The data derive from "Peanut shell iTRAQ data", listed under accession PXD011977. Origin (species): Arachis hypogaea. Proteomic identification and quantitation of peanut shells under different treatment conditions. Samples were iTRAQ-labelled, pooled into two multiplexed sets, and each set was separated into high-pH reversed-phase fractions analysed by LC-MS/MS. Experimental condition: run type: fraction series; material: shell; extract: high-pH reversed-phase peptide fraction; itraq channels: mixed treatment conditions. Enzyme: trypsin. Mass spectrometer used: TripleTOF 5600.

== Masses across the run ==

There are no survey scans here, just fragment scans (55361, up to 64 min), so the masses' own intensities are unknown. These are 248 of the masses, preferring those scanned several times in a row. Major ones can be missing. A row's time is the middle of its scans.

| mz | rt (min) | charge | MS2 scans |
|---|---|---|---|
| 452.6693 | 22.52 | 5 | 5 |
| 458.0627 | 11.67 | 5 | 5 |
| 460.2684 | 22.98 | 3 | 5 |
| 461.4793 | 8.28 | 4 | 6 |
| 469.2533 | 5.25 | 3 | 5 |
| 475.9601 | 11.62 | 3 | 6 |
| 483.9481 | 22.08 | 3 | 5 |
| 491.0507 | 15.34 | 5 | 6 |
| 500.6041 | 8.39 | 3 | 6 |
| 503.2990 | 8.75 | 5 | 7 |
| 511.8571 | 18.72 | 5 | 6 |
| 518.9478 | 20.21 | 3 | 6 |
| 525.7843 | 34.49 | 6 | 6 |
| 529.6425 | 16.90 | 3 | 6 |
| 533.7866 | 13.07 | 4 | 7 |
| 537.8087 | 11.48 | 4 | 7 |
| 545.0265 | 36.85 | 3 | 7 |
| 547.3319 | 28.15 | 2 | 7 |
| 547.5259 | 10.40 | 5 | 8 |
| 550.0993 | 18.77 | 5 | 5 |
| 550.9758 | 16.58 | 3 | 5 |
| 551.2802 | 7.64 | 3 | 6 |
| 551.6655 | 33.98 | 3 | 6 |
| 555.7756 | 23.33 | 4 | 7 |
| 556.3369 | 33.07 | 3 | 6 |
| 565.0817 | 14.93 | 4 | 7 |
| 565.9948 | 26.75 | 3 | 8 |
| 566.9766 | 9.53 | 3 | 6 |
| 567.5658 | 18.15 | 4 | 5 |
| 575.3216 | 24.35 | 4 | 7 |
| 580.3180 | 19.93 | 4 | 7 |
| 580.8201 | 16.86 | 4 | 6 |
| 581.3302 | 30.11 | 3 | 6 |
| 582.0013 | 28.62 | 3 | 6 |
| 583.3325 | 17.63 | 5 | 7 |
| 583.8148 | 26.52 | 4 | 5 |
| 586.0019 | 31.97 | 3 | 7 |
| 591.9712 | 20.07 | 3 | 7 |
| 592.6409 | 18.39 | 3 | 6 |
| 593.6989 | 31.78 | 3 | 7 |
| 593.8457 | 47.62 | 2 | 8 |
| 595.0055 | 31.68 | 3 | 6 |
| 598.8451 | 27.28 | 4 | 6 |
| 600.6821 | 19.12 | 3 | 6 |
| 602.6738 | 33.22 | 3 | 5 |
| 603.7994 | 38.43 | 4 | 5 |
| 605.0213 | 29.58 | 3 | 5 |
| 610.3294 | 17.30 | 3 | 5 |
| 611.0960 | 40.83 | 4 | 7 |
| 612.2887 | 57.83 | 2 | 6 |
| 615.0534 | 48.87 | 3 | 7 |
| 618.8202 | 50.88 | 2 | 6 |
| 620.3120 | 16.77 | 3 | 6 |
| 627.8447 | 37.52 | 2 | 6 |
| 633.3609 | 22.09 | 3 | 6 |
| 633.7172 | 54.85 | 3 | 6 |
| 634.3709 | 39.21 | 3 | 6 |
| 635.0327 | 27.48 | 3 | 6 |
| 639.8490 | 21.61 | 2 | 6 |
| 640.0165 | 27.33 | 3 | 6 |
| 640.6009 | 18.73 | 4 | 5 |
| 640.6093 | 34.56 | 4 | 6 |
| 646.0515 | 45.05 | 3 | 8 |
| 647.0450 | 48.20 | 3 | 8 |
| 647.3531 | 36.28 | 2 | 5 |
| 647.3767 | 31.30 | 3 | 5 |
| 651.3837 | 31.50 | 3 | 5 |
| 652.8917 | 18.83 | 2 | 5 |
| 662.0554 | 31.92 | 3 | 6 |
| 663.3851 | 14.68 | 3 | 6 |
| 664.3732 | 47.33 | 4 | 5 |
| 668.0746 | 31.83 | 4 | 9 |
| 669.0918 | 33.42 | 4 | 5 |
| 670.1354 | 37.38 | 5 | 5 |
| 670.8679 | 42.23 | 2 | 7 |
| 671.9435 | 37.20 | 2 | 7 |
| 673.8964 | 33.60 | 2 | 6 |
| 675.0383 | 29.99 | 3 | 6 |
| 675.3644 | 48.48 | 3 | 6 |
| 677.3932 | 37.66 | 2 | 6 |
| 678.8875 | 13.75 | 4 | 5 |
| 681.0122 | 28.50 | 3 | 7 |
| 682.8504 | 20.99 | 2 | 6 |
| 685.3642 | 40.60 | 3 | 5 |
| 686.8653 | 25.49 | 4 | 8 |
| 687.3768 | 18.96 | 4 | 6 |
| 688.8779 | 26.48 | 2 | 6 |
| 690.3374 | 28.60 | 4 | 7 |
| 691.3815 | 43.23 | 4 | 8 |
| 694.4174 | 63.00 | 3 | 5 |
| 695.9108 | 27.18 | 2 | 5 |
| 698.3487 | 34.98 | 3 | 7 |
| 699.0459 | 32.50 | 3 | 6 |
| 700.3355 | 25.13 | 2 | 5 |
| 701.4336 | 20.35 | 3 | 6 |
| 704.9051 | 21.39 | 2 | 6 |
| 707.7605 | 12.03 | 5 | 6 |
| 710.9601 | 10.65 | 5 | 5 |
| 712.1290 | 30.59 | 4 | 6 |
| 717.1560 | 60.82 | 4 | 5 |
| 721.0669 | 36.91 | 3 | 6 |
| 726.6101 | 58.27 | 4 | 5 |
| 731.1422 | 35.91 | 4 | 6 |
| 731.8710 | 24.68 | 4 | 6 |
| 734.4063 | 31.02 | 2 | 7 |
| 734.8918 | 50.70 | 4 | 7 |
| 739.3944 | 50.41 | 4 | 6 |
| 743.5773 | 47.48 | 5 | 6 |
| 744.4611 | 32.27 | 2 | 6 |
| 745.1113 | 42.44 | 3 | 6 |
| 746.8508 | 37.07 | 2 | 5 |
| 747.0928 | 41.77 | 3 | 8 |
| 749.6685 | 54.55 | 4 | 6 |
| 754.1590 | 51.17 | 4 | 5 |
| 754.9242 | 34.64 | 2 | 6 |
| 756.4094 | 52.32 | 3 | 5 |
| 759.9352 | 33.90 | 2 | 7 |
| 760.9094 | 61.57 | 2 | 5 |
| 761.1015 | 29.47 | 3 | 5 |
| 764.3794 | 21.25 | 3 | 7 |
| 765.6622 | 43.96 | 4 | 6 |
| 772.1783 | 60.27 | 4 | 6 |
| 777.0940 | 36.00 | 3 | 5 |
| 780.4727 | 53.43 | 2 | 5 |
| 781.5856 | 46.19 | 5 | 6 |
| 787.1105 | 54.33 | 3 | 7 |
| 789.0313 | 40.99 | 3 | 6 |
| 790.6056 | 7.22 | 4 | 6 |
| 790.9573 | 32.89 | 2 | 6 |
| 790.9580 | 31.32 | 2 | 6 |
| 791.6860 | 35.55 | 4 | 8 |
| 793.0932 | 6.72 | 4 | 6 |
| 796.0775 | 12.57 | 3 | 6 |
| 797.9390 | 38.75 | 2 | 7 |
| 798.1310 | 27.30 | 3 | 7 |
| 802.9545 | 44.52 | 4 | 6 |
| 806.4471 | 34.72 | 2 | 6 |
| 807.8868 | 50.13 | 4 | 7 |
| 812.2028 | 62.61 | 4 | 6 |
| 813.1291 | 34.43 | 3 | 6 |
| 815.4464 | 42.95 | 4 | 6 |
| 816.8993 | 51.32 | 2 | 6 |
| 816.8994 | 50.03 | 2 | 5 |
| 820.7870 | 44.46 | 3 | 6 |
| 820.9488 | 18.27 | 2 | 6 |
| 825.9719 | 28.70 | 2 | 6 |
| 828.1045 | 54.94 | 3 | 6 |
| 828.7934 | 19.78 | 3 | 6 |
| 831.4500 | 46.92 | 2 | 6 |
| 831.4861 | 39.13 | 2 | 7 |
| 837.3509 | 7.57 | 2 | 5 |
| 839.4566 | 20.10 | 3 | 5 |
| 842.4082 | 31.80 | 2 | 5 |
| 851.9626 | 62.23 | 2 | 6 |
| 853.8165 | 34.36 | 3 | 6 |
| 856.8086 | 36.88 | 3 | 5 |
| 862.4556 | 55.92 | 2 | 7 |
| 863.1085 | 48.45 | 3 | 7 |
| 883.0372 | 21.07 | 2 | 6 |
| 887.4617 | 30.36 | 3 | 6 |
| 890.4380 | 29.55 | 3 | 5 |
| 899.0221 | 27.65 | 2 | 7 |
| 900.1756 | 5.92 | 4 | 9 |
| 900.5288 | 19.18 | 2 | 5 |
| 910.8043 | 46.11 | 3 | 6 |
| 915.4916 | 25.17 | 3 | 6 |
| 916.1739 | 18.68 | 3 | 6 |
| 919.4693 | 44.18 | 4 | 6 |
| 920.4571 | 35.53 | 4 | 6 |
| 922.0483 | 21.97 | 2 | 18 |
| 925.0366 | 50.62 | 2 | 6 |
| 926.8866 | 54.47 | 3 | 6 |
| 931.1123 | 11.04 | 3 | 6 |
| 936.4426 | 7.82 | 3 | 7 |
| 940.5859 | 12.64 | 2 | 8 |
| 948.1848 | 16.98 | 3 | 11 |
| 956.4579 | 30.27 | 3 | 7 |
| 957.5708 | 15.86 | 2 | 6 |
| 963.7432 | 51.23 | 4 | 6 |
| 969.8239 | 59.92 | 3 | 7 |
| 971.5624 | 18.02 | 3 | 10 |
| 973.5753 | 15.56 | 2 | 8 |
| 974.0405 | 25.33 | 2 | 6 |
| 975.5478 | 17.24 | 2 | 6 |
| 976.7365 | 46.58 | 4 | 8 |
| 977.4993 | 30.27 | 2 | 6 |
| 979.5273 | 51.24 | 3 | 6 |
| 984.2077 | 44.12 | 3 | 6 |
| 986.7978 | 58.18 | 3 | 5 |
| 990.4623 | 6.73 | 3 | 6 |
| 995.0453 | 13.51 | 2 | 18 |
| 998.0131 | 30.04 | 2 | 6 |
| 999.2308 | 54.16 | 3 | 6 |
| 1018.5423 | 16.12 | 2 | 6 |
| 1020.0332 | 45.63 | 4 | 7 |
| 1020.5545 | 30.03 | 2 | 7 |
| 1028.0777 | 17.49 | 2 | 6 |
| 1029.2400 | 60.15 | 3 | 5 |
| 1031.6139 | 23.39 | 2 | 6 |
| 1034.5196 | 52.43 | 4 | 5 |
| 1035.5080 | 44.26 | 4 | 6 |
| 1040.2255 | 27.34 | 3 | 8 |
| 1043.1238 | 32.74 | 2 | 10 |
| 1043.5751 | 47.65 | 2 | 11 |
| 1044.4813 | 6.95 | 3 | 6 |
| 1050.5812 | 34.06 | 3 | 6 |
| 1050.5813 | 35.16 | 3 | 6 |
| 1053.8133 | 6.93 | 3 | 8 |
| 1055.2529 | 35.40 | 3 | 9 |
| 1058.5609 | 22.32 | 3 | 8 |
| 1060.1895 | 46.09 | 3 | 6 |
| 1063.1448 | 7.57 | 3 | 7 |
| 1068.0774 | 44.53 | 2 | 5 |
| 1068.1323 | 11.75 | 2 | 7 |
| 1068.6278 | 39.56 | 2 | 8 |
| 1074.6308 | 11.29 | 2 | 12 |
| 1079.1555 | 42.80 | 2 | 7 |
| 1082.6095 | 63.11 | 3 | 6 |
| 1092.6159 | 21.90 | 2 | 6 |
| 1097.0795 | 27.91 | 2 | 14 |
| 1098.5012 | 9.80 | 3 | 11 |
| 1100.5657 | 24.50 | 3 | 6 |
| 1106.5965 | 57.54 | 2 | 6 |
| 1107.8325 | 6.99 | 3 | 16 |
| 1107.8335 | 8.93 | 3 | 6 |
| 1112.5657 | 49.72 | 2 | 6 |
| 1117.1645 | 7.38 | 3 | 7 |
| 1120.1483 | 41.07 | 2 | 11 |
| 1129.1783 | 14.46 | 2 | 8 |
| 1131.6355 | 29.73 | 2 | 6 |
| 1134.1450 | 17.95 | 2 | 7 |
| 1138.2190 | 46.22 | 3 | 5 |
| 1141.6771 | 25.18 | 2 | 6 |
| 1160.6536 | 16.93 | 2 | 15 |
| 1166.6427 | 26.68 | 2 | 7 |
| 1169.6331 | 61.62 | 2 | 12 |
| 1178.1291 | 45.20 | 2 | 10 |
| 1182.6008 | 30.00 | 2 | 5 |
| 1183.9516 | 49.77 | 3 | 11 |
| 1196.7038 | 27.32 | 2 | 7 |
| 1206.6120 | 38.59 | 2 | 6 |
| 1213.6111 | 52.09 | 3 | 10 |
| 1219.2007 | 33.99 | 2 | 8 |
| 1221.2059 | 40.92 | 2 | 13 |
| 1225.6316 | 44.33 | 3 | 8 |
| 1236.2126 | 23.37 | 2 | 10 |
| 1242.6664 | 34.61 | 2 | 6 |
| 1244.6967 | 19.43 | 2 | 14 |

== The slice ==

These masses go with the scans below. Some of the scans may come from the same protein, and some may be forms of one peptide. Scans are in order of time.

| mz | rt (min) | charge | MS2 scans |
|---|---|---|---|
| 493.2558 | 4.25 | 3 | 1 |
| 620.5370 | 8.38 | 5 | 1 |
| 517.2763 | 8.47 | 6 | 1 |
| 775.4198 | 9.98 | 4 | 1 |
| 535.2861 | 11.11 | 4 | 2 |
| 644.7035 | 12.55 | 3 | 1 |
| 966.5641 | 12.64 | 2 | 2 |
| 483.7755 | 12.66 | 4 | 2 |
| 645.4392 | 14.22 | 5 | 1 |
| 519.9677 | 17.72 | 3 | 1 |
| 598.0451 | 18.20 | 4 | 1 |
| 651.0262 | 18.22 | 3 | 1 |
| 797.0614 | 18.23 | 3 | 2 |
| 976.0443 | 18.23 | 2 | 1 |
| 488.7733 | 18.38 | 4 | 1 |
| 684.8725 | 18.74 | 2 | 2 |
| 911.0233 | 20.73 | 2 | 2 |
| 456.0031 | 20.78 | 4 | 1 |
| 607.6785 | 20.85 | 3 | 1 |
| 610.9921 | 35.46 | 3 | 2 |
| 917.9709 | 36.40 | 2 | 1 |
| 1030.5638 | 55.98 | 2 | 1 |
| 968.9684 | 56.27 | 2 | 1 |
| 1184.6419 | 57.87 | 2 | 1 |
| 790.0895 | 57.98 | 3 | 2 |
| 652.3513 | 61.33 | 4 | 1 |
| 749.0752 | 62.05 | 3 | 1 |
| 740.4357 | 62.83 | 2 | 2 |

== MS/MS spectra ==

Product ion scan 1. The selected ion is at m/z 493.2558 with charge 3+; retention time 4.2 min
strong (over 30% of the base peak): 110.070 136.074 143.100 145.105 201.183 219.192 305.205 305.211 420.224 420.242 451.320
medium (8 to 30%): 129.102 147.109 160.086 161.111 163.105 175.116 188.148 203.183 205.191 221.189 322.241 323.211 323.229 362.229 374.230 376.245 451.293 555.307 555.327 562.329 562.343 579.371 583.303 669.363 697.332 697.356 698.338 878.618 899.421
Marked peaks: y1 +K(itraq8) at 451.320 | y2 +Q at 579.371 | b1 +(itraq8)-D at 420.242 | b2 +Y at 583.303 | b3 +N at 697.356 | b5 +SD at 899.421 | y2-NH3 at 562.343 | a2 at 555.307 | a3 at 669.363 | Imm-Y at 136.074 | tag ion at 305.211
Candidate peptides:
- (itraq8)-DYNSDQK(itraq8)	very high, 98%
Source protein: Mitochondrial outer membrane protein porin (Ahy_Scaffold1g106999, A0A444WU52)

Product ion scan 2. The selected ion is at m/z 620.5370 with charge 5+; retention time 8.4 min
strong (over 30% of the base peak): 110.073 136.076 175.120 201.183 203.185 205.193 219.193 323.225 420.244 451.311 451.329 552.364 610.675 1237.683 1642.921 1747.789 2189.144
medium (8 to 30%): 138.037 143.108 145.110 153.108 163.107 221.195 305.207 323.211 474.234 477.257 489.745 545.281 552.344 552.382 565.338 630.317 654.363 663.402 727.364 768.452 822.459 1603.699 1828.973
Marked peaks: y1 +K(itraq8) at 451.311 | y2 +T at 552.364 | y4 +SE at 768.452 | b1 +(itraq8)-D at 420.244 | b6++ at 822.459 | b8+++ +GE at 610.675 | b9+++ +M at 654.363 | b11 +VE at 2189.144 | y3-H2O at 663.402
Candidate peptides:
- (itraq8)-DK(itraq8)K(itraq8)DEN(deam)GEMVEAASETK(itraq8)	high, 85%
- (itraq8)-DK(itraq8)K(itraq8)DENGEMVEAASETK(itraq8) as its M+1 isotope	very low, 5%
Source protein: Nucleolar protein 56 (Ahy_B05g075329, A0A444Z111)

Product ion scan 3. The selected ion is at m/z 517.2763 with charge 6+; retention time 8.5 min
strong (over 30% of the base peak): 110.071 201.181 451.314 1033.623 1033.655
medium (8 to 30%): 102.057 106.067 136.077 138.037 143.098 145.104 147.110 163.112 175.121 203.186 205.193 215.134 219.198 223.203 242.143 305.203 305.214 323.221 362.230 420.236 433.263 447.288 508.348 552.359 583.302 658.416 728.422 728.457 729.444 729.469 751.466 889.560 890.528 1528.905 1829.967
Same neutral mass as scan 2, at another charge and at about the same time. The peaks in common include scan 2's b1, y1 and y2.
Marked peaks: y1 +K(itraq8) at 451.314 | y2 +T at 552.359 | b1 +(itraq8)-D at 420.236 | b5 at 1528.905 | b8 +N(deam)GE at 1829.967
Candidate peptides:
- (itraq8)-DK(itraq8)K(itraq8)DEN(deam)GEMVEAASETK(itraq8)	low, 60%
- (itraq8)-DK(itraq8)K(itraq8)DENGEMVEAASETK(itraq8) as its M+1 isotope	very low, 5%
Source protein: Nucleolar protein 56 (Ahy_B05g075329, A0A444Z111), if the peptide is right

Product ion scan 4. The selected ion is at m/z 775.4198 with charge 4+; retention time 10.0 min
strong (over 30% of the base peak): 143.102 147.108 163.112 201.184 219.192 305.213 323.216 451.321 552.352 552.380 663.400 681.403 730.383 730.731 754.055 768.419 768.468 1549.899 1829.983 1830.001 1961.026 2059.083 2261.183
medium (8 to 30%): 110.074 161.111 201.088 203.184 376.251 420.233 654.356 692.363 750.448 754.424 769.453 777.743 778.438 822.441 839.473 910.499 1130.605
The same neutral mass as scan 2, at another charge, but 2 min later. Recurring here: scan 2's b1, b9+++, y1 and y2.
Marked peaks: y1 +K(itraq8) at 451.321 | y2 +T at 552.352 | y3 +E at 681.403 | y5 +AS at 839.473 | y6 +A at 910.499 | b1 +(itraq8)-D at 420.233 | b8 at 1830.001 | b9 +M at 1961.026 | b9+++ at 654.356 | b11+++ +VE at 730.383 | b12++ +A at 1130.605 | b12+++ at 754.055 | b13+++ +A at 777.743 | y3-H2O at 663.400 | y5-NH3 at 822.441 | tag ion at 305.213
Candidate peptides:
- (itraq8)-DK(itraq8)K(itraq8)DEN(deam)GEMVEAASETK(itraq8)	high, 90%
Source protein: Nucleolar protein 56 (Ahy_B05g075329, A0A444Z111)

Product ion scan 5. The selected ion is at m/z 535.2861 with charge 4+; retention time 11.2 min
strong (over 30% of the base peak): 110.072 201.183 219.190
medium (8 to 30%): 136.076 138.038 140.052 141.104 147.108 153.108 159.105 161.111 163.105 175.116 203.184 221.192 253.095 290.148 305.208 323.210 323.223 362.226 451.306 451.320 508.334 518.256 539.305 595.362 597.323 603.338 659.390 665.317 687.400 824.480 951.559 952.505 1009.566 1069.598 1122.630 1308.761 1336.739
Marked peaks: y1 +R at 175.116 | y2 +D at 290.148 | y4 +VE at 518.256 | y5 +F at 665.317 | b3 +(itraq8)-RPE at 687.400 | b4 +H at 824.480 | b6 +QG at 1009.566 | b7 +L at 1122.630 | b9 +TL at 1336.739 | b8-H2O++ at 603.338 | a9 at 1308.761 | Imm-H at 110.072
Candidate peptides:
- (itraq8)-RPEHQGLTLHFVEDR	very high, 99%
Source protein: Uncharacterized protein (Ahy_B04g071847, A0A444ZLV0)

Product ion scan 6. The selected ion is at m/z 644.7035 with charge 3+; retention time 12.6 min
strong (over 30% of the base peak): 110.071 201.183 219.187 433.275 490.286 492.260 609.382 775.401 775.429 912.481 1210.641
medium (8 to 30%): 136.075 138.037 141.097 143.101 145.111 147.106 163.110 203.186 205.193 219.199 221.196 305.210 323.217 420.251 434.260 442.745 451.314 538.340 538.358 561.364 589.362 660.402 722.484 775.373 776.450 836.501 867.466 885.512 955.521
Marked peaks: y1 +K(itraq8) at 451.314 | y2 +S at 538.358 | y3 +A at 609.382 | y4 +L at 722.484 | y5 +N at 836.501 | b1 +(itraq8)-Q at 433.275 | b2 +G at 490.286 | b3 +V at 589.362 | b4 +A at 660.402 | b5 +D at 775.429 | b6 +H at 912.481 | b7++ +A at 492.260 | b9 +IN at 1210.641 | a3 at 561.364 | Imm-H at 110.071 | tag ion at 305.210
Candidate peptides:
- (itraq8)-QGVADHAINLASK(itraq8)	very high, 99%
Source protein: dihydrolipoyl dehydrogenase (Ahy_A01g001063, A0A445ELZ8)

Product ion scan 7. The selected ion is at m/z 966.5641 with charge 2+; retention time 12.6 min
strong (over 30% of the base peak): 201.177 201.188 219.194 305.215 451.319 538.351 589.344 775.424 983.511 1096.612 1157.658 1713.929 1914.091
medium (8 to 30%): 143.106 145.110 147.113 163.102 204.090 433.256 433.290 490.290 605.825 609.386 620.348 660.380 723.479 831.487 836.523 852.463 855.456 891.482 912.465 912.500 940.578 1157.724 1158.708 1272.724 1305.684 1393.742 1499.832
Same neutral mass as scan 6, at another charge and at about the same time. Recurring here: that scan's b2, b5, b6, y1, y2 and y3.
Marked peaks: y1 +K(itraq8) at 451.319 | y2 +S at 538.351 | y3 +A at 609.386 | y5 +NL at 836.523 | y9 at 1272.724 | y12 +GVA at 1499.832 | b2 +(itraq8)-QG at 490.290 | b5 +VAD at 775.424 | b6 +H at 912.500 | b7 +A at 983.511 | b8 +I at 1096.612 | b9++ +N at 605.825 | tag ion at 305.215
Candidate peptides:
- (itraq8)-QGVADHAINLASK(itraq8)	very high, 99%
Source protein: dihydrolipoyl dehydrogenase (Ahy_A01g001063, A0A445ELZ8)

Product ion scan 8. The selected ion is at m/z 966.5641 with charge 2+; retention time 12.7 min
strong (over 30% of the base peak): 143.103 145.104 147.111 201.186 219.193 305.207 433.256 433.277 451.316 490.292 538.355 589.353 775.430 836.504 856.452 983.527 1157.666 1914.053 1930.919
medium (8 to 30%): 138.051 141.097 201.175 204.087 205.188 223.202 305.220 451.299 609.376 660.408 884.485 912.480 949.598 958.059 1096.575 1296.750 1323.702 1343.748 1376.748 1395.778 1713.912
Same precursor as scan 7 and at about the same time. Shared peaks include scan 7's b2, b5, b6, b7, y1, y2, y3 and y5.
Marked peaks: y1 +K(itraq8) at 451.316 | y2 +S at 538.355 | y3 +A at 609.376 | y5 +NL at 836.504 | y6 +I at 949.598 | y10 at 1343.748 | b1 +(itraq8)-Q at 433.277 | b2 +G at 490.292 | b3 +V at 589.353 | b4 +A at 660.408 | b5 +D at 775.430 | b6 +H at 912.480 | b7 +A at 983.527 | b11-H2O at 1376.748 | a6 at 884.485 | precursor-NH3++ at 958.059
Candidate peptides:
- (itraq8)-QGVADHAINLASK(itraq8)	very high, 99%
Source protein: dihydrolipoyl dehydrogenase (Ahy_A01g001063, A0A445ELZ8)

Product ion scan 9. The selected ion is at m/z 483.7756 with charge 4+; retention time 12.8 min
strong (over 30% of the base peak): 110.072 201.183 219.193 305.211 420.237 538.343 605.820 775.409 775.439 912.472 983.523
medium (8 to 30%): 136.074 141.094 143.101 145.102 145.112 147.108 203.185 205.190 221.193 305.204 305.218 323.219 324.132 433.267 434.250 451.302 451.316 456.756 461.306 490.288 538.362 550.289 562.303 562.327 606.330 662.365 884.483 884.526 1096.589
The same neutral mass as scan 6, at another charge and at about the same time. Recurring here: scan 6's b1, b2, b6 and y1.
Marked peaks: y1 +K(itraq8) at 451.316 | y2 +S at 538.343 | b1 +(itraq8)-Q at 433.267 | b2 +G at 490.288 | b5 +VAD at 775.409 | b6 +H at 912.472 | b7 +A at 983.523 | b8 +I at 1096.589 | b9++ +N at 605.820 | b10++ +L at 662.365 | a6 at 884.483 | Imm-H at 110.072 | tag ion at 305.211
Candidate peptides:
- (itraq8)-QGVADHAINLASK(itraq8)	very high, 99%
Source protein: dihydrolipoyl dehydrogenase (Ahy_A01g001063, A0A445ELZ8)

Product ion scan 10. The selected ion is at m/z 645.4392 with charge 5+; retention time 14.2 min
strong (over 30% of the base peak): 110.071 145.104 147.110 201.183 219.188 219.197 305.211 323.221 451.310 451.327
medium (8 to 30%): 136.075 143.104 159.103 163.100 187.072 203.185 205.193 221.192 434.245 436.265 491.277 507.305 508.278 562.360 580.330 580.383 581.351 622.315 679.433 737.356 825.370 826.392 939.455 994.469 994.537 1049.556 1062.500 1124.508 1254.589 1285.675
Marked peaks: no assignments
Candidate peptides: none found

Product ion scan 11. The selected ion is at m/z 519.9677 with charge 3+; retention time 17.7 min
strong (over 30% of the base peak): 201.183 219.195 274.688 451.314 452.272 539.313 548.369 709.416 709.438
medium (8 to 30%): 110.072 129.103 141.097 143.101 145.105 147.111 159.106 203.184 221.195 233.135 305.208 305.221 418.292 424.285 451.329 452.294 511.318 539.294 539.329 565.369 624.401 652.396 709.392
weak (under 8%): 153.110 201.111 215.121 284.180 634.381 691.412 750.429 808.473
Marked peaks: y1 +K(itraq8) at 451.314 | y2 +P at 548.369 | y2++ at 274.688 | y4 +SD at 750.429 | b2 +(itraq8)-FS at 539.313 | b3 +L at 652.396 | b4 +G at 709.416 | b5 +V at 808.473 | b3-H2O at 634.381 | b4-H2O at 691.412 | a1 at 424.285 | a2 at 511.318 | a3 at 624.401
Candidate peptides:
- (itraq8)-FSLGVSDPK(itraq8)	very high, 99%
Source protein: Nucleolar protein 56 (Ahy_B05g075329, A0A444Z111)

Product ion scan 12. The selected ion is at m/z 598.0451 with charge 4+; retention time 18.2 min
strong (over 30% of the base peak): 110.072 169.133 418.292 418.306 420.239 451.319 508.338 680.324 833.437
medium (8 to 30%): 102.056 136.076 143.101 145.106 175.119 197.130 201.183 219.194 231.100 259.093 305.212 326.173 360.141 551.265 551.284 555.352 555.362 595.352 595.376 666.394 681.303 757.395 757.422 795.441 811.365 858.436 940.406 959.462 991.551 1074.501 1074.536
Marked peaks: y1 +K(itraq8) at 451.319 | y2 +G at 508.338 | y3 +S at 595.376 | y5 +EA at 795.441 | b1 +(itraq8)-D at 420.239 | b2 +M at 551.284 | b3 +E at 680.324 | b4 +M at 811.365 | b5 +E at 940.406 | int EVP at 326.173 | int ETE at 360.141 | Imm-E at 102.056 | tag ion at 305.212
Candidate peptides:
- (itraq8)-DMEMETEEVPVEASGK(itraq8)	very high, 99%
Source protein: Nucleolar protein 56 (Ahy_B05g075329, A0A444Z111)

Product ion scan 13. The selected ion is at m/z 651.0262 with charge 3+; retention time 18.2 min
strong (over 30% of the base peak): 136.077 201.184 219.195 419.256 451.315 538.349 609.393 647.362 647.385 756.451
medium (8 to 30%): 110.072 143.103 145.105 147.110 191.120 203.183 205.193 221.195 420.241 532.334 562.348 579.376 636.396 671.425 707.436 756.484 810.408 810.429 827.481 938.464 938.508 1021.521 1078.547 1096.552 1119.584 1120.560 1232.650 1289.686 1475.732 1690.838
Marked peaks: y1 +K(itraq8) at 451.315 | y2 +S at 538.349 | y3 +A at 609.393 | y4 +F at 756.451 | b1 +(itraq8)-N at 419.256 | b2 +I at 532.334 | b3 +D at 647.362 | b4 +Y at 810.429 | b7 +QTG at 1096.552 | b6-H2O at 1021.521 | b7-H2O at 1078.547 | Imm-Y at 136.077
Candidate peptides:
- (itraq8)-NIDYQTGVFASK(itraq8)	very high, 99%
Source protein: dihydrolipoyl dehydrogenase (Ahy_A01g001063, A0A445ELZ8)
Likely co-fragmented peptide: (itraq8)-TVGHAGYELGADASGVVAGGAK(itraq8)/4 at m/z 649.60, with b3 at 562.348 | y3 at 579.376 | y4 at 636.396 | y5 at 707.436 | b9 at 1232.650 | b12 at 1475.732

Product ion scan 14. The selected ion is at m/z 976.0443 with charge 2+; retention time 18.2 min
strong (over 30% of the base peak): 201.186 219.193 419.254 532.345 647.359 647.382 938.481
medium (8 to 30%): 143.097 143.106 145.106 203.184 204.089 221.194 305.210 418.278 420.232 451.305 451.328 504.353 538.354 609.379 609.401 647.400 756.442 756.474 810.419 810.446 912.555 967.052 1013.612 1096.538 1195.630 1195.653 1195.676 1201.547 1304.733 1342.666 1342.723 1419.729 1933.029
Same neutral mass as scan 13, at another charge and at about the same time. Recurring here: scan 13's b1, b2, b3, b4, b7, y2, y3 and y4.
Marked peaks: y2 +SK(itraq8) at 538.354 | y3 +A at 609.379 | y4 +F at 756.442 | y6 +GV at 912.555 | y7 +T at 1013.612 | y9 +YQ at 1304.733 | y10 +D at 1419.729 | b1 +(itraq8)-N at 419.254 | b2 +I at 532.345 | b3 +D at 647.359 | b4 +Y at 810.419 | b5 +Q at 938.481 | b7 +TG at 1096.538 | b8 +V at 1195.630 | b9 +F at 1342.666 | a2 at 504.353 | precursor-H2O++ at 967.052 | tag ion at 305.210
Candidate peptides:
- (itraq8)-NIDYQTGVFASK(itraq8)	very high, 99%
Source protein: dihydrolipoyl dehydrogenase (Ahy_A01g001063, A0A445ELZ8)

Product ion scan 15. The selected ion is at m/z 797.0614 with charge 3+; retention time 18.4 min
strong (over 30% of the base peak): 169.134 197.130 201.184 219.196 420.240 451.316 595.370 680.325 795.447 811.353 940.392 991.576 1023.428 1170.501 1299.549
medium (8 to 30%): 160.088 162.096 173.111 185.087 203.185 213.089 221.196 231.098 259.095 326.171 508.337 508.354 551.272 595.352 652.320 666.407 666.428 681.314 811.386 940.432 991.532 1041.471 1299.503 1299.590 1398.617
The same neutral mass as scan 12, at another charge and at about the same time. Shared peaks include that scan's b2, b3, b4, b5, y1, y2, y3 and y5.
Marked peaks: y1 +K(itraq8) at 451.316 | y2 +G at 508.337 | y3 +S at 595.370 | y4 +A at 666.407 | y5 +E at 795.447 | y7 +PV at 991.576 | b1 +(itraq8)-D at 420.240 | b2 +M at 551.272 | b3 +E at 680.325 | b4 +M at 811.353 | b5 +E at 940.392 | b6 +T at 1041.471 | b7 +E at 1170.501 | b8 +E at 1299.549 | b9 +V at 1398.617 | b6-H2O at 1023.428 | a3 at 652.320 | int VP-CO at 169.134 | int VP at 197.130 | int ET-H2O at 213.089 | int ET at 231.098 | int EVP at 326.171
Candidate peptides:
- (itraq8)-DMEMETEEVPVEASGK(itraq8)	very high, 99%
Source protein: Nucleolar protein 56 (Ahy_B05g075329, A0A444Z111)

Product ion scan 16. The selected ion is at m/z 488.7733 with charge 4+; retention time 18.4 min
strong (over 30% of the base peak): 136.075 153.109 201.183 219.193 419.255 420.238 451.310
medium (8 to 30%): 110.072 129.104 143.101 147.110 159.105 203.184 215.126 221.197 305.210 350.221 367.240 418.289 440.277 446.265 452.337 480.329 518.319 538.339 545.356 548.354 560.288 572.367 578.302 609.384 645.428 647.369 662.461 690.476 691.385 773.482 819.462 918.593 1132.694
Marked peaks: y1 +K(itraq8) at 451.310 | y3 +AS at 609.384 | b1 +(itraq8)-N at 419.255 | b3 +ID at 647.369 | Imm-Y at 136.075 | tag ion at 305.210
Candidate peptides:
- (itraq8)-NIDYQTGVFASK(itraq8) as its M+1 isotope	very low, 35%
Source protein: dihydrolipoyl dehydrogenase (Ahy_A01g001063, A0A445ELZ8), if the peptide is right

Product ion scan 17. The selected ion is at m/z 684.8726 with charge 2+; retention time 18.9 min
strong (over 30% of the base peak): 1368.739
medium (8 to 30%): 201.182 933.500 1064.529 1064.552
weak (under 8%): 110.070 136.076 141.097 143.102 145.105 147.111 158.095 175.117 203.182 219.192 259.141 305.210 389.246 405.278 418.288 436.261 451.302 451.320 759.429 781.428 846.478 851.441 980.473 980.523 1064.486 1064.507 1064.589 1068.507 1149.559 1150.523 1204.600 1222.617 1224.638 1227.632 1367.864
Marked peaks: y1 +R at 175.117 | y3 +IT at 389.246 | y7 at 759.429 | y8 +S at 846.478 | y9 +S at 933.500 | b1 +(itraq8)-M at 436.261 | y1-NH3 at 158.095 | y2-NH3 at 259.141 | precursor at 1368.739 | tag ion at 305.210
Candidate peptides:
- (itraq8)-MSSAVAEITR	high, 90%
Source protein: Mitochondrial outer membrane protein porin (Ahy_Scaffold1g106999, A0A444WU52)

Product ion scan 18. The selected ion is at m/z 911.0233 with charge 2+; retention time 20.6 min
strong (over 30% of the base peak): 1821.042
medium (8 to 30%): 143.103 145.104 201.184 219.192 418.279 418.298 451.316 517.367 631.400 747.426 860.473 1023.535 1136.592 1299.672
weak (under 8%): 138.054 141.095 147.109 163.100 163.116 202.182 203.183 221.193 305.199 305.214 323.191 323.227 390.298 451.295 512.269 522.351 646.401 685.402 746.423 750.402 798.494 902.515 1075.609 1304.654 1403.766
Marked peaks: y1 +K(itraq8) at 451.316 | y2 +A at 522.351 | y3 +Y at 685.402 | y4 +L at 798.494 | y6 +NY at 1075.609 | y8 +ND at 1304.654 | y9 +V at 1403.766 | b1 +(itraq8)-I at 418.298 | b2 +V at 517.367 | b3 +N at 631.400 | b4 +D at 746.423 | b5 +N at 860.473 | b6 +Y at 1023.535 | b8 +LY at 1299.672 | a1 at 390.298 | precursor-NH3++ at 902.515
Candidate peptides:
- (itraq8)-IVNDNYLYAK(itraq8)	very high, 99%
Source protein: Nucleolar protein 56 (Ahy_B05g075329, A0A444Z111)

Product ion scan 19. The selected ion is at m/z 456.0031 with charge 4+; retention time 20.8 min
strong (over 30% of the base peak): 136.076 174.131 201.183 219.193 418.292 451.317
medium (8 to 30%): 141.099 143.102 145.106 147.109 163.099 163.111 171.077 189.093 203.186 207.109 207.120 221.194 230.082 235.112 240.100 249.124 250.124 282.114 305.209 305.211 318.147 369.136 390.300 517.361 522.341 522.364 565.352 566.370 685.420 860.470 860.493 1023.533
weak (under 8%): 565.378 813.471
The same neutral mass as scan 18, at another charge and at about the same time. Shared peaks include scan 18's b1, b2, b5, b6 and y1.
Marked peaks: y1 +K(itraq8) at 451.317 | y3 +YA at 685.420 | b1 +(itraq8)-I at 418.292 | b2 +V at 517.361 | b5 +NDN at 860.470 | b6 +Y at 1023.533 | a1 at 390.300 | Imm-Y at 136.076 | tag ion at 305.211
Candidate peptides:
- (itraq8)-IVNDNYLYAK(itraq8)	very high, 99%
Source protein: Nucleolar protein 56 (Ahy_B05g075329, A0A444Z111)

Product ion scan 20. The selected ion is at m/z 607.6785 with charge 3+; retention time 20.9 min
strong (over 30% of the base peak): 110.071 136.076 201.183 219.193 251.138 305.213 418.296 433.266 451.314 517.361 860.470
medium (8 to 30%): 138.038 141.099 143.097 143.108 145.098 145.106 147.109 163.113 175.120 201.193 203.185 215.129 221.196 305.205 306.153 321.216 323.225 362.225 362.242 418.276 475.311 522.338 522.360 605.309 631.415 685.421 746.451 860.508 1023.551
The same neutral mass as scan 18, in a different charge state and at about the same time. The peaks in common include that scan's b1, b2, b3, b5, b6, y1 and y2.
Marked peaks: y1 +K(itraq8) at 451.314 | y2 +A at 522.360 | y3 +Y at 685.421 | b1 +(itraq8)-I at 418.296 | b2 +V at 517.361 | b3 +N at 631.415 | b5 +DN at 860.470 | b6 +Y at 1023.551 | Imm-Y at 136.076 | tag ion at 305.213
Candidate peptides:
- (itraq8)-IVNDNYLYAK(itraq8)	very high, 99%
Source protein: Nucleolar protein 56 (Ahy_B05g075329, A0A444Z111)

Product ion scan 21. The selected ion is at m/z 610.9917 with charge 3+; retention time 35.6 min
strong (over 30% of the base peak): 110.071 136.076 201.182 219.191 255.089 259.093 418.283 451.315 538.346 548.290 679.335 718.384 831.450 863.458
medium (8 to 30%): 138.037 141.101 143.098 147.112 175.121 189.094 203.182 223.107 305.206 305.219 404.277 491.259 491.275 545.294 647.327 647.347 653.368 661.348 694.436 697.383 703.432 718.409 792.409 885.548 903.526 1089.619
Marked peaks: y1 +R at 175.121 | y6 at 647.347 | y7 +A at 718.384 | b2 +(itraq8)-AD at 491.275 | b3 +G at 548.290 | b4 +M at 679.335 | b5 +I at 792.409 | b6 +A at 863.458 | Imm-H at 110.071
Candidate peptides:
- (itraq8)-ADGMIAHLASLASNR	very high, 99%
Source protein: Magnesium-protoporphyrin IX methyltransferase C-terminal domain-containing protein (Ahy_A03g012370, A0A445DTE2)

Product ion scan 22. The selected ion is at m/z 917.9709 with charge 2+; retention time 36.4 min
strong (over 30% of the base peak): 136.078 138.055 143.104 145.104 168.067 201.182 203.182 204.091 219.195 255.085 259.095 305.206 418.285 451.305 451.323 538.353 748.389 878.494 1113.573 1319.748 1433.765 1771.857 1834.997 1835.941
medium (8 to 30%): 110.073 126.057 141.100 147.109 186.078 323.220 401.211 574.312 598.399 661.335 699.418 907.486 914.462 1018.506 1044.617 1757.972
Marked peaks: no assignments
Candidate peptides: no confident match

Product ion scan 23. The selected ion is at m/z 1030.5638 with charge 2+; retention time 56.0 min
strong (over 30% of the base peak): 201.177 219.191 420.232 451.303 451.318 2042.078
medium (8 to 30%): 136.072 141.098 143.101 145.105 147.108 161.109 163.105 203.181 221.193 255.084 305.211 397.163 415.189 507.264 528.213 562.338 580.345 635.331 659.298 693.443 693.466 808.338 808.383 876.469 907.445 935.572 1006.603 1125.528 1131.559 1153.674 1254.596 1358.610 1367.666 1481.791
Marked peaks: y1 +K(itraq8) at 451.318 | y3 +LE at 693.443 | y5 +EI at 935.572 | y6 +A at 1006.603 | y7 +F at 1153.674 | b1 +(itraq8)-N(deam) at 420.232 | b2 +S at 507.264 | b4 +WD at 808.383 | b5 +V at 907.445 | b8 +FAE at 1254.596 | b9 +I at 1367.666 | tag ion at 305.211
Candidate peptides:
- (itraq8)-N(deam)SWDVFAEILEK(itraq8)	very high, 99%
Source protein: Aminotransferase class I/classII large domain-containing protein (Ahy_A02g005786, A0A445E7W0)

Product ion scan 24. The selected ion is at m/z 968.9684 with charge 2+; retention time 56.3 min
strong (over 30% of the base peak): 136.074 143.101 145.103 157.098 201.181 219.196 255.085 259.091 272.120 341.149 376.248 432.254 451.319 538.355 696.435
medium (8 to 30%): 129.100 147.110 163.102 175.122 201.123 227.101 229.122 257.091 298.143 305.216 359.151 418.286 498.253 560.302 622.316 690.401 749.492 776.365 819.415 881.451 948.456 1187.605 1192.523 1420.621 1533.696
Marked peaks: y1 +R at 175.122 | y4 +AVS at 432.254 | b1 +(itraq8)-A at 376.248 | b3 +MD at 622.316
Candidate peptides:
- (itraq8)-AMDEFDVFMDAVSR	high, 90%
Source protein: RecF/RecN/SMC N-terminal domain-containing protein (Ahy_A03g015935, A0A445E1V6)

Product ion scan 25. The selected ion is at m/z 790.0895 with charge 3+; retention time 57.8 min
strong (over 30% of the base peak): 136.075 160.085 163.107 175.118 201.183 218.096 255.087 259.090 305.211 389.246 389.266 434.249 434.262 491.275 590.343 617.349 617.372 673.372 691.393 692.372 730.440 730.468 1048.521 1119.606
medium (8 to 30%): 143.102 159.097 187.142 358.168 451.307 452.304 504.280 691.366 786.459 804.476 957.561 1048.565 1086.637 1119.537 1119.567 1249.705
Marked peaks: y1 +R at 175.118 | y3 +TI at 389.246 | y4 +D at 504.280 | y5 +L at 617.372 | y6 +I at 730.440 | y8 +NL at 957.561 | y9 +E at 1086.637 | b1 +(itraq8)-E at 434.249 | b2 +G at 491.275 | b3 +V at 590.343 | b4 +T at 691.393 | b5 +I at 804.476 | b7 +ED at 1048.565 | b8 +A at 1119.567 | b4-H2O at 673.372 | b5-H2O at 786.459 | Imm-Y at 136.075 | tag ion at 305.211
Candidate peptides:
- (itraq8)-EGVTIEDAYENLILDTIR	very high, 99%
Source protein: Glucose-6-phosphate 1-dehydrogenase (Ahy_B02g057888, A0A445AD74)

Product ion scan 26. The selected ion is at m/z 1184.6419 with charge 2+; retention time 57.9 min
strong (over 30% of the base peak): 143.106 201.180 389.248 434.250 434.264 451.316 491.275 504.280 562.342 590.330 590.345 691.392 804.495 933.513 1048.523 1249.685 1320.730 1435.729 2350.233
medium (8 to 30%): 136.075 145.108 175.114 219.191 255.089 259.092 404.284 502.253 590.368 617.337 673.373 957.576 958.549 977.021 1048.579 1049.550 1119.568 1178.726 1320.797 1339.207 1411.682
The same neutral mass as scan 25, at another charge and at about the same time. Recurring here: scan 25's b1, b2, b3, b4, b8, y3, y4 and y8.
Marked peaks: y3 +TIR at 389.248 | y4 +D at 504.280 | y8 at 957.576 | y10 +YE at 1249.685 | y11 +A at 1320.730 | y12 +D at 1435.729 | b1 +(itraq8)-E at 434.250 | b2 +G at 491.275 | b3 +V at 590.345 | b4 +T at 691.392 | b6 +IE at 933.513 | b8 +DA at 1119.568 | b10 +YE at 1411.682 | b4-H2O at 673.373 | a3 at 562.342 | Imm-Y at 136.075
Candidate peptides:
- (itraq8)-EGVTIEDAYENLILDTIR	very high, 99%
Source protein: Glucose-6-phosphate 1-dehydrogenase (Ahy_B02g057888, A0A445AD74)

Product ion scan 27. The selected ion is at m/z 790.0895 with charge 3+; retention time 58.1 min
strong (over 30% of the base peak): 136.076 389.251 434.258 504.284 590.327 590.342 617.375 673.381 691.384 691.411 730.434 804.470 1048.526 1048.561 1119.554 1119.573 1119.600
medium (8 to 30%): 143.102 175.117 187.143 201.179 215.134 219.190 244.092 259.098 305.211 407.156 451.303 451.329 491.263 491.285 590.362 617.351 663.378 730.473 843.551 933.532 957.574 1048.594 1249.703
The same precursor as scan 25 and at about the same time. Recurring here: scan 25's b5, b7, b8, y1, y3, y4, y6 and y8.
Marked peaks: y1 +R at 175.117 | y3 +TI at 389.251 | y4 +D at 504.284 | y5 +L at 617.351 | y6 +I at 730.434 | y8 +NL at 957.574 | y10 +YE at 1249.703 | b1 +(itraq8)-E at 434.258 | b2 +G at 491.285 | b3 +V at 590.342 | b4 +T at 691.384 | b5 +I at 804.470 | b6 +E at 933.532 | b7 +D at 1048.561 | b8 +A at 1119.573 | b4-H2O at 673.381 | int EN at 244.092 | int YEN at 407.156 | Imm-Y at 136.076 | tag ion at 305.211
Candidate peptides:
- (itraq8)-EGVTIEDAYENLILDTIR	very high, 99%
Source protein: Glucose-6-phosphate 1-dehydrogenase (Ahy_B02g057888, A0A445AD74)

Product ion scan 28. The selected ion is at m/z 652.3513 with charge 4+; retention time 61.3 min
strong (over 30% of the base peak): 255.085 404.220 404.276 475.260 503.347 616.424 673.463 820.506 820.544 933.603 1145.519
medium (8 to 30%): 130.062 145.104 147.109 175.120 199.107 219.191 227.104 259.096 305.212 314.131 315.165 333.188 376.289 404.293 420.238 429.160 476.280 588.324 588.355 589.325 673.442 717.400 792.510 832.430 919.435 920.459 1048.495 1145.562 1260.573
Marked peaks: y1 +R at 175.120 | y3 +AS at 333.188 | y4 +A at 404.220 | y5 +A at 475.260 | y6 +L at 588.355 | y7 +E at 717.400 | y8 +D at 832.430 | y9 +S at 919.435 | y10 +E at 1048.495 | y11 +P at 1145.562 | y12 +D at 1260.573 | b1 +(itraq8)-V at 404.276 | b2 +V at 503.347 | b3 +L at 616.424 | b4 +G at 673.463 | b6 +FL at 933.603 | a1 at 376.289 | int PE-CO at 199.107 | int PE at 227.104 | int LNS at 315.165 | int DPES at 429.160 | tag ion at 305.212
Candidate peptides:
- (itraq8)-VVLGFLNSLVDPESDELAAASR	very high, 99%
Source protein: Protein disulfide-isomerase (Ahy_A08g039303, A0A445BVW9)

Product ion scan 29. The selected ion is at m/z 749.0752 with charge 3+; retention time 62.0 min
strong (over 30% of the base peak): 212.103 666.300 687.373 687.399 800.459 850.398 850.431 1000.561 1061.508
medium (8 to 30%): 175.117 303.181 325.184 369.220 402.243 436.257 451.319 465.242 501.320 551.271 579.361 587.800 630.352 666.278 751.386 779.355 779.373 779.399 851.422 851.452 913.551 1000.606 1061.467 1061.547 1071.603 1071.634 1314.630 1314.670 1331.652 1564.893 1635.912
Marked peaks: y1 +R at 175.117 | y3 +GA at 303.181 | y4 +V at 402.243 | y5 +V at 501.320 | y6 +E at 630.352 | y7 +G at 687.373 | y8 +I at 800.459 | y9 +L at 913.551 | y10 +S at 1000.561 | y11 +A at 1071.603 | b1 +(itraq8)-M at 436.257 | b2 +N(deam) at 551.271 | b3 +D at 666.300 | b4 +I at 779.399 | b5 +A at 850.431 | b7 +PN at 1061.508 | b10-H2O at 1314.670 | a4 at 751.386 | int PN at 212.103 | int PNL at 325.184
Candidate peptides:
- (itraq8)-MN(deam)DIAPNLASLIGEVVGAR	very high, 99%
Source protein: Nucleolar protein 56 (Ahy_B05g075329, A0A444Z111)

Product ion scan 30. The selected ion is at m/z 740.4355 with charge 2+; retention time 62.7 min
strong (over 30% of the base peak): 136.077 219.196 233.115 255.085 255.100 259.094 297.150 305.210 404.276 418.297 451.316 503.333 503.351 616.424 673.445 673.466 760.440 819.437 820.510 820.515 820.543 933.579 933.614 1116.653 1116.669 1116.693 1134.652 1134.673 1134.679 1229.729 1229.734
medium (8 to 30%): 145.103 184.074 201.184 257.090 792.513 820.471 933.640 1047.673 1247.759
Against scan 28, this peptide measures about 1126.52 Da lighter. The peaks in common include that scan's b1, b2, b3 and b6.
Marked peaks: y2 +VD at 233.115 | b1 +(itraq8)-V at 404.276 | b2 +V at 503.351 | b3 +L at 616.424 | b4 +G at 673.445 | b5 +F at 820.515 | b6 +L at 933.614 | b8 +NS at 1134.679 | b9 +L at 1247.759 | b8-H2O at 1116.669 | b9-H2O at 1229.734 | tag ion at 305.210
Candidate peptides:
- (itraq8)-VVLGFLNSLVD	very high, 99%
Source protein: Protein disulfide-isomerase (Ahy_A08g039303, A0A445BVW9)

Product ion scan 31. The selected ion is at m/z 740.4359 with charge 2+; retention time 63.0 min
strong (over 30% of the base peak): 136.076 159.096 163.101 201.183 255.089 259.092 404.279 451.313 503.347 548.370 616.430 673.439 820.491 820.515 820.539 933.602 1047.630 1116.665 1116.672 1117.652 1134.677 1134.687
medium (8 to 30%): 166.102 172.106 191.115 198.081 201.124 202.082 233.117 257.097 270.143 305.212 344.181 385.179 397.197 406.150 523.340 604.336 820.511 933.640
Same precursor as scan 30 and at about the same time. The peaks in common include that scan's b1, b2, b3, b4, b5, b6, b8 and y2.
Marked peaks: y2 +VD at 233.117 | b1 +(itraq8)-V at 404.279 | b2 +V at 503.347 | b3 +L at 616.430 | b4 +G at 673.439 | b5 +F at 820.515 | b6 +L at 933.602 | b7 +N at 1047.630 | b8 +S at 1134.687 | b8-H2O at 1116.672 | b8-NH3 at 1117.652 | tag ion at 305.212
Candidate peptides:
- (itraq8)-VVLGFLNSLVD	very high, 99%
Source protein: Protein disulfide-isomerase (Ahy_A08g039303, A0A445BVW9)

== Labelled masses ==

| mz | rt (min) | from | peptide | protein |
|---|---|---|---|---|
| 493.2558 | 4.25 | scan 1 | (itraq8)-DYNSDQK(itraq8) | Mitochondrial outer membrane protein porin (A0A444WU52) |
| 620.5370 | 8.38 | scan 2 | (itraq8)-DK(itraq8)K(itraq8)DEN(deam)GEMVEAASETK(itraq8) | Nucleolar protein 56 (A0A444Z111) |
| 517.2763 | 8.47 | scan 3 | (itraq8)-DK(itraq8)K(itraq8)DEN(deam)GEMVEAASETK(itraq8) (uncertain) | Nucleolar protein 56 (A0A444Z111), if the peptide is right |
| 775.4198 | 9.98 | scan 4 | (itraq8)-DK(itraq8)K(itraq8)DEN(deam)GEMVEAASETK(itraq8) | Nucleolar protein 56 (A0A444Z111) |
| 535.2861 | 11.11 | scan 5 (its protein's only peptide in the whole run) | (itraq8)-RPEHQGLTLHFVEDR | Uncharacterized protein (A0A444ZLV0) (rests on one peptide) |
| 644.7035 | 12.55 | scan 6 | (itraq8)-QGVADHAINLASK(itraq8) | dihydrolipoyl dehydrogenase (A0A445ELZ8) |
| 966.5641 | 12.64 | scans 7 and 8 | (itraq8)-QGVADHAINLASK(itraq8) | dihydrolipoyl dehydrogenase (A0A445ELZ8) |
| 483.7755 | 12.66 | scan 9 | (itraq8)-QGVADHAINLASK(itraq8) | dihydrolipoyl dehydrogenase (A0A445ELZ8) |
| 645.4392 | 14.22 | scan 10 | unknown | - |
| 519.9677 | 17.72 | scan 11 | (itraq8)-FSLGVSDPK(itraq8) | Nucleolar protein 56 (A0A444Z111) |
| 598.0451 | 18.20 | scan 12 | (itraq8)-DMEMETEEVPVEASGK(itraq8) | Nucleolar protein 56 (A0A444Z111) |
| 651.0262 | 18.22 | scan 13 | (itraq8)-NIDYQTGVFASK(itraq8) | dihydrolipoyl dehydrogenase (A0A445ELZ8) |
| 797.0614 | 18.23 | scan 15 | (itraq8)-DMEMETEEVPVEASGK(itraq8) | Nucleolar protein 56 (A0A444Z111) |
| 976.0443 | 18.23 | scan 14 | (itraq8)-NIDYQTGVFASK(itraq8) | dihydrolipoyl dehydrogenase (A0A445ELZ8) |
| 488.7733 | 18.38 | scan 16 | (itraq8)-NIDYQTGVFASK(itraq8) as its M+1 isotope (only a guess) | dihydrolipoyl dehydrogenase (A0A445ELZ8), if the peptide is right |
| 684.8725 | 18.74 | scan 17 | (itraq8)-MSSAVAEITR | Mitochondrial outer membrane protein porin (A0A444WU52) |
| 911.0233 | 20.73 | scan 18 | (itraq8)-IVNDNYLYAK(itraq8) | Nucleolar protein 56 (A0A444Z111) |
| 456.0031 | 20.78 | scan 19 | (itraq8)-IVNDNYLYAK(itraq8) | Nucleolar protein 56 (A0A444Z111) |
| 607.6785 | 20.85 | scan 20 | (itraq8)-IVNDNYLYAK(itraq8) | Nucleolar protein 56 (A0A444Z111) |
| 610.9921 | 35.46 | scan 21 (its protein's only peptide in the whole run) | (itraq8)-ADGMIAHLASLASNR | Magnesium-protoporphyrin IX methyltransferase C-terminal domain-containing protein (A0A445DTE2) (rests on one peptide) |
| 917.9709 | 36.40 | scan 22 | unknown | - |
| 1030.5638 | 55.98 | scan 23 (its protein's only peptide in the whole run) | (itraq8)-N(deam)SWDVFAEILEK(itraq8) | Aminotransferase class I/classII large domain-containing protein (A0A445E7W0) (rests on one peptide) |
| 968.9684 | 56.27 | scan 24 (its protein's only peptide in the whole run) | (itraq8)-AMDEFDVFMDAVSR | RecF/RecN/SMC N-terminal domain-containing protein (A0A445E1V6) (rests on one peptide) |
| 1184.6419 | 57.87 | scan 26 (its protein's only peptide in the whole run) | (itraq8)-EGVTIEDAYENLILDTIR | Glucose-6-phosphate 1-dehydrogenase (A0A445AD74) (rests on one peptide) |
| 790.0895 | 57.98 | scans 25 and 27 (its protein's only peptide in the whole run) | (itraq8)-EGVTIEDAYENLILDTIR | Glucose-6-phosphate 1-dehydrogenase (A0A445AD74) (rests on one peptide) |
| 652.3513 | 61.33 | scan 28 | (itraq8)-VVLGFLNSLVDPESDELAAASR | Protein disulfide-isomerase (A0A445BVW9) |
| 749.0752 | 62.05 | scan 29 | (itraq8)-MN(deam)DIAPNLASLIGEVVGAR | Nucleolar protein 56 (A0A444Z111) |
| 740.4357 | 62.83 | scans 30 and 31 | (itraq8)-VVLGFLNSLVD | Protein disulfide-isomerase (A0A445BVW9) |

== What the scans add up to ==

- Scans 1 and 17: 2 peptides of Mitochondrial outer membrane protein porin (Ahy_Scaffold1g106999, A0A444WU52). These scans cover residues 22-28 and 195-204 of its 276 residues.
- Scans 2, 4, 11, 12, 15, 18, 19, 20 and 29: 5 peptides of Nucleolar protein 56 (Ahy_B05g075329, A0A444Z111). These scans cover residues 94-102, 224-233, 310-328, 506-521 and 588-604 of its 611 residues. Scan 3 may belong here too.
- Scans 6, 7, 8, 9, 13 and 14: 2 peptides of dihydrolipoyl dehydrogenase (Ahy_A01g001063, A0A445ELZ8). These scans cover residues 163-175 and 308-319 of its 617 residues. Scan 16 may belong here too.
- Scans 28, 30 and 31: 2 peptides of Protein disulfide-isomerase (Ahy_A08g039303, A0A445BVW9). These scans cover residues 223-244 of its 585 residues.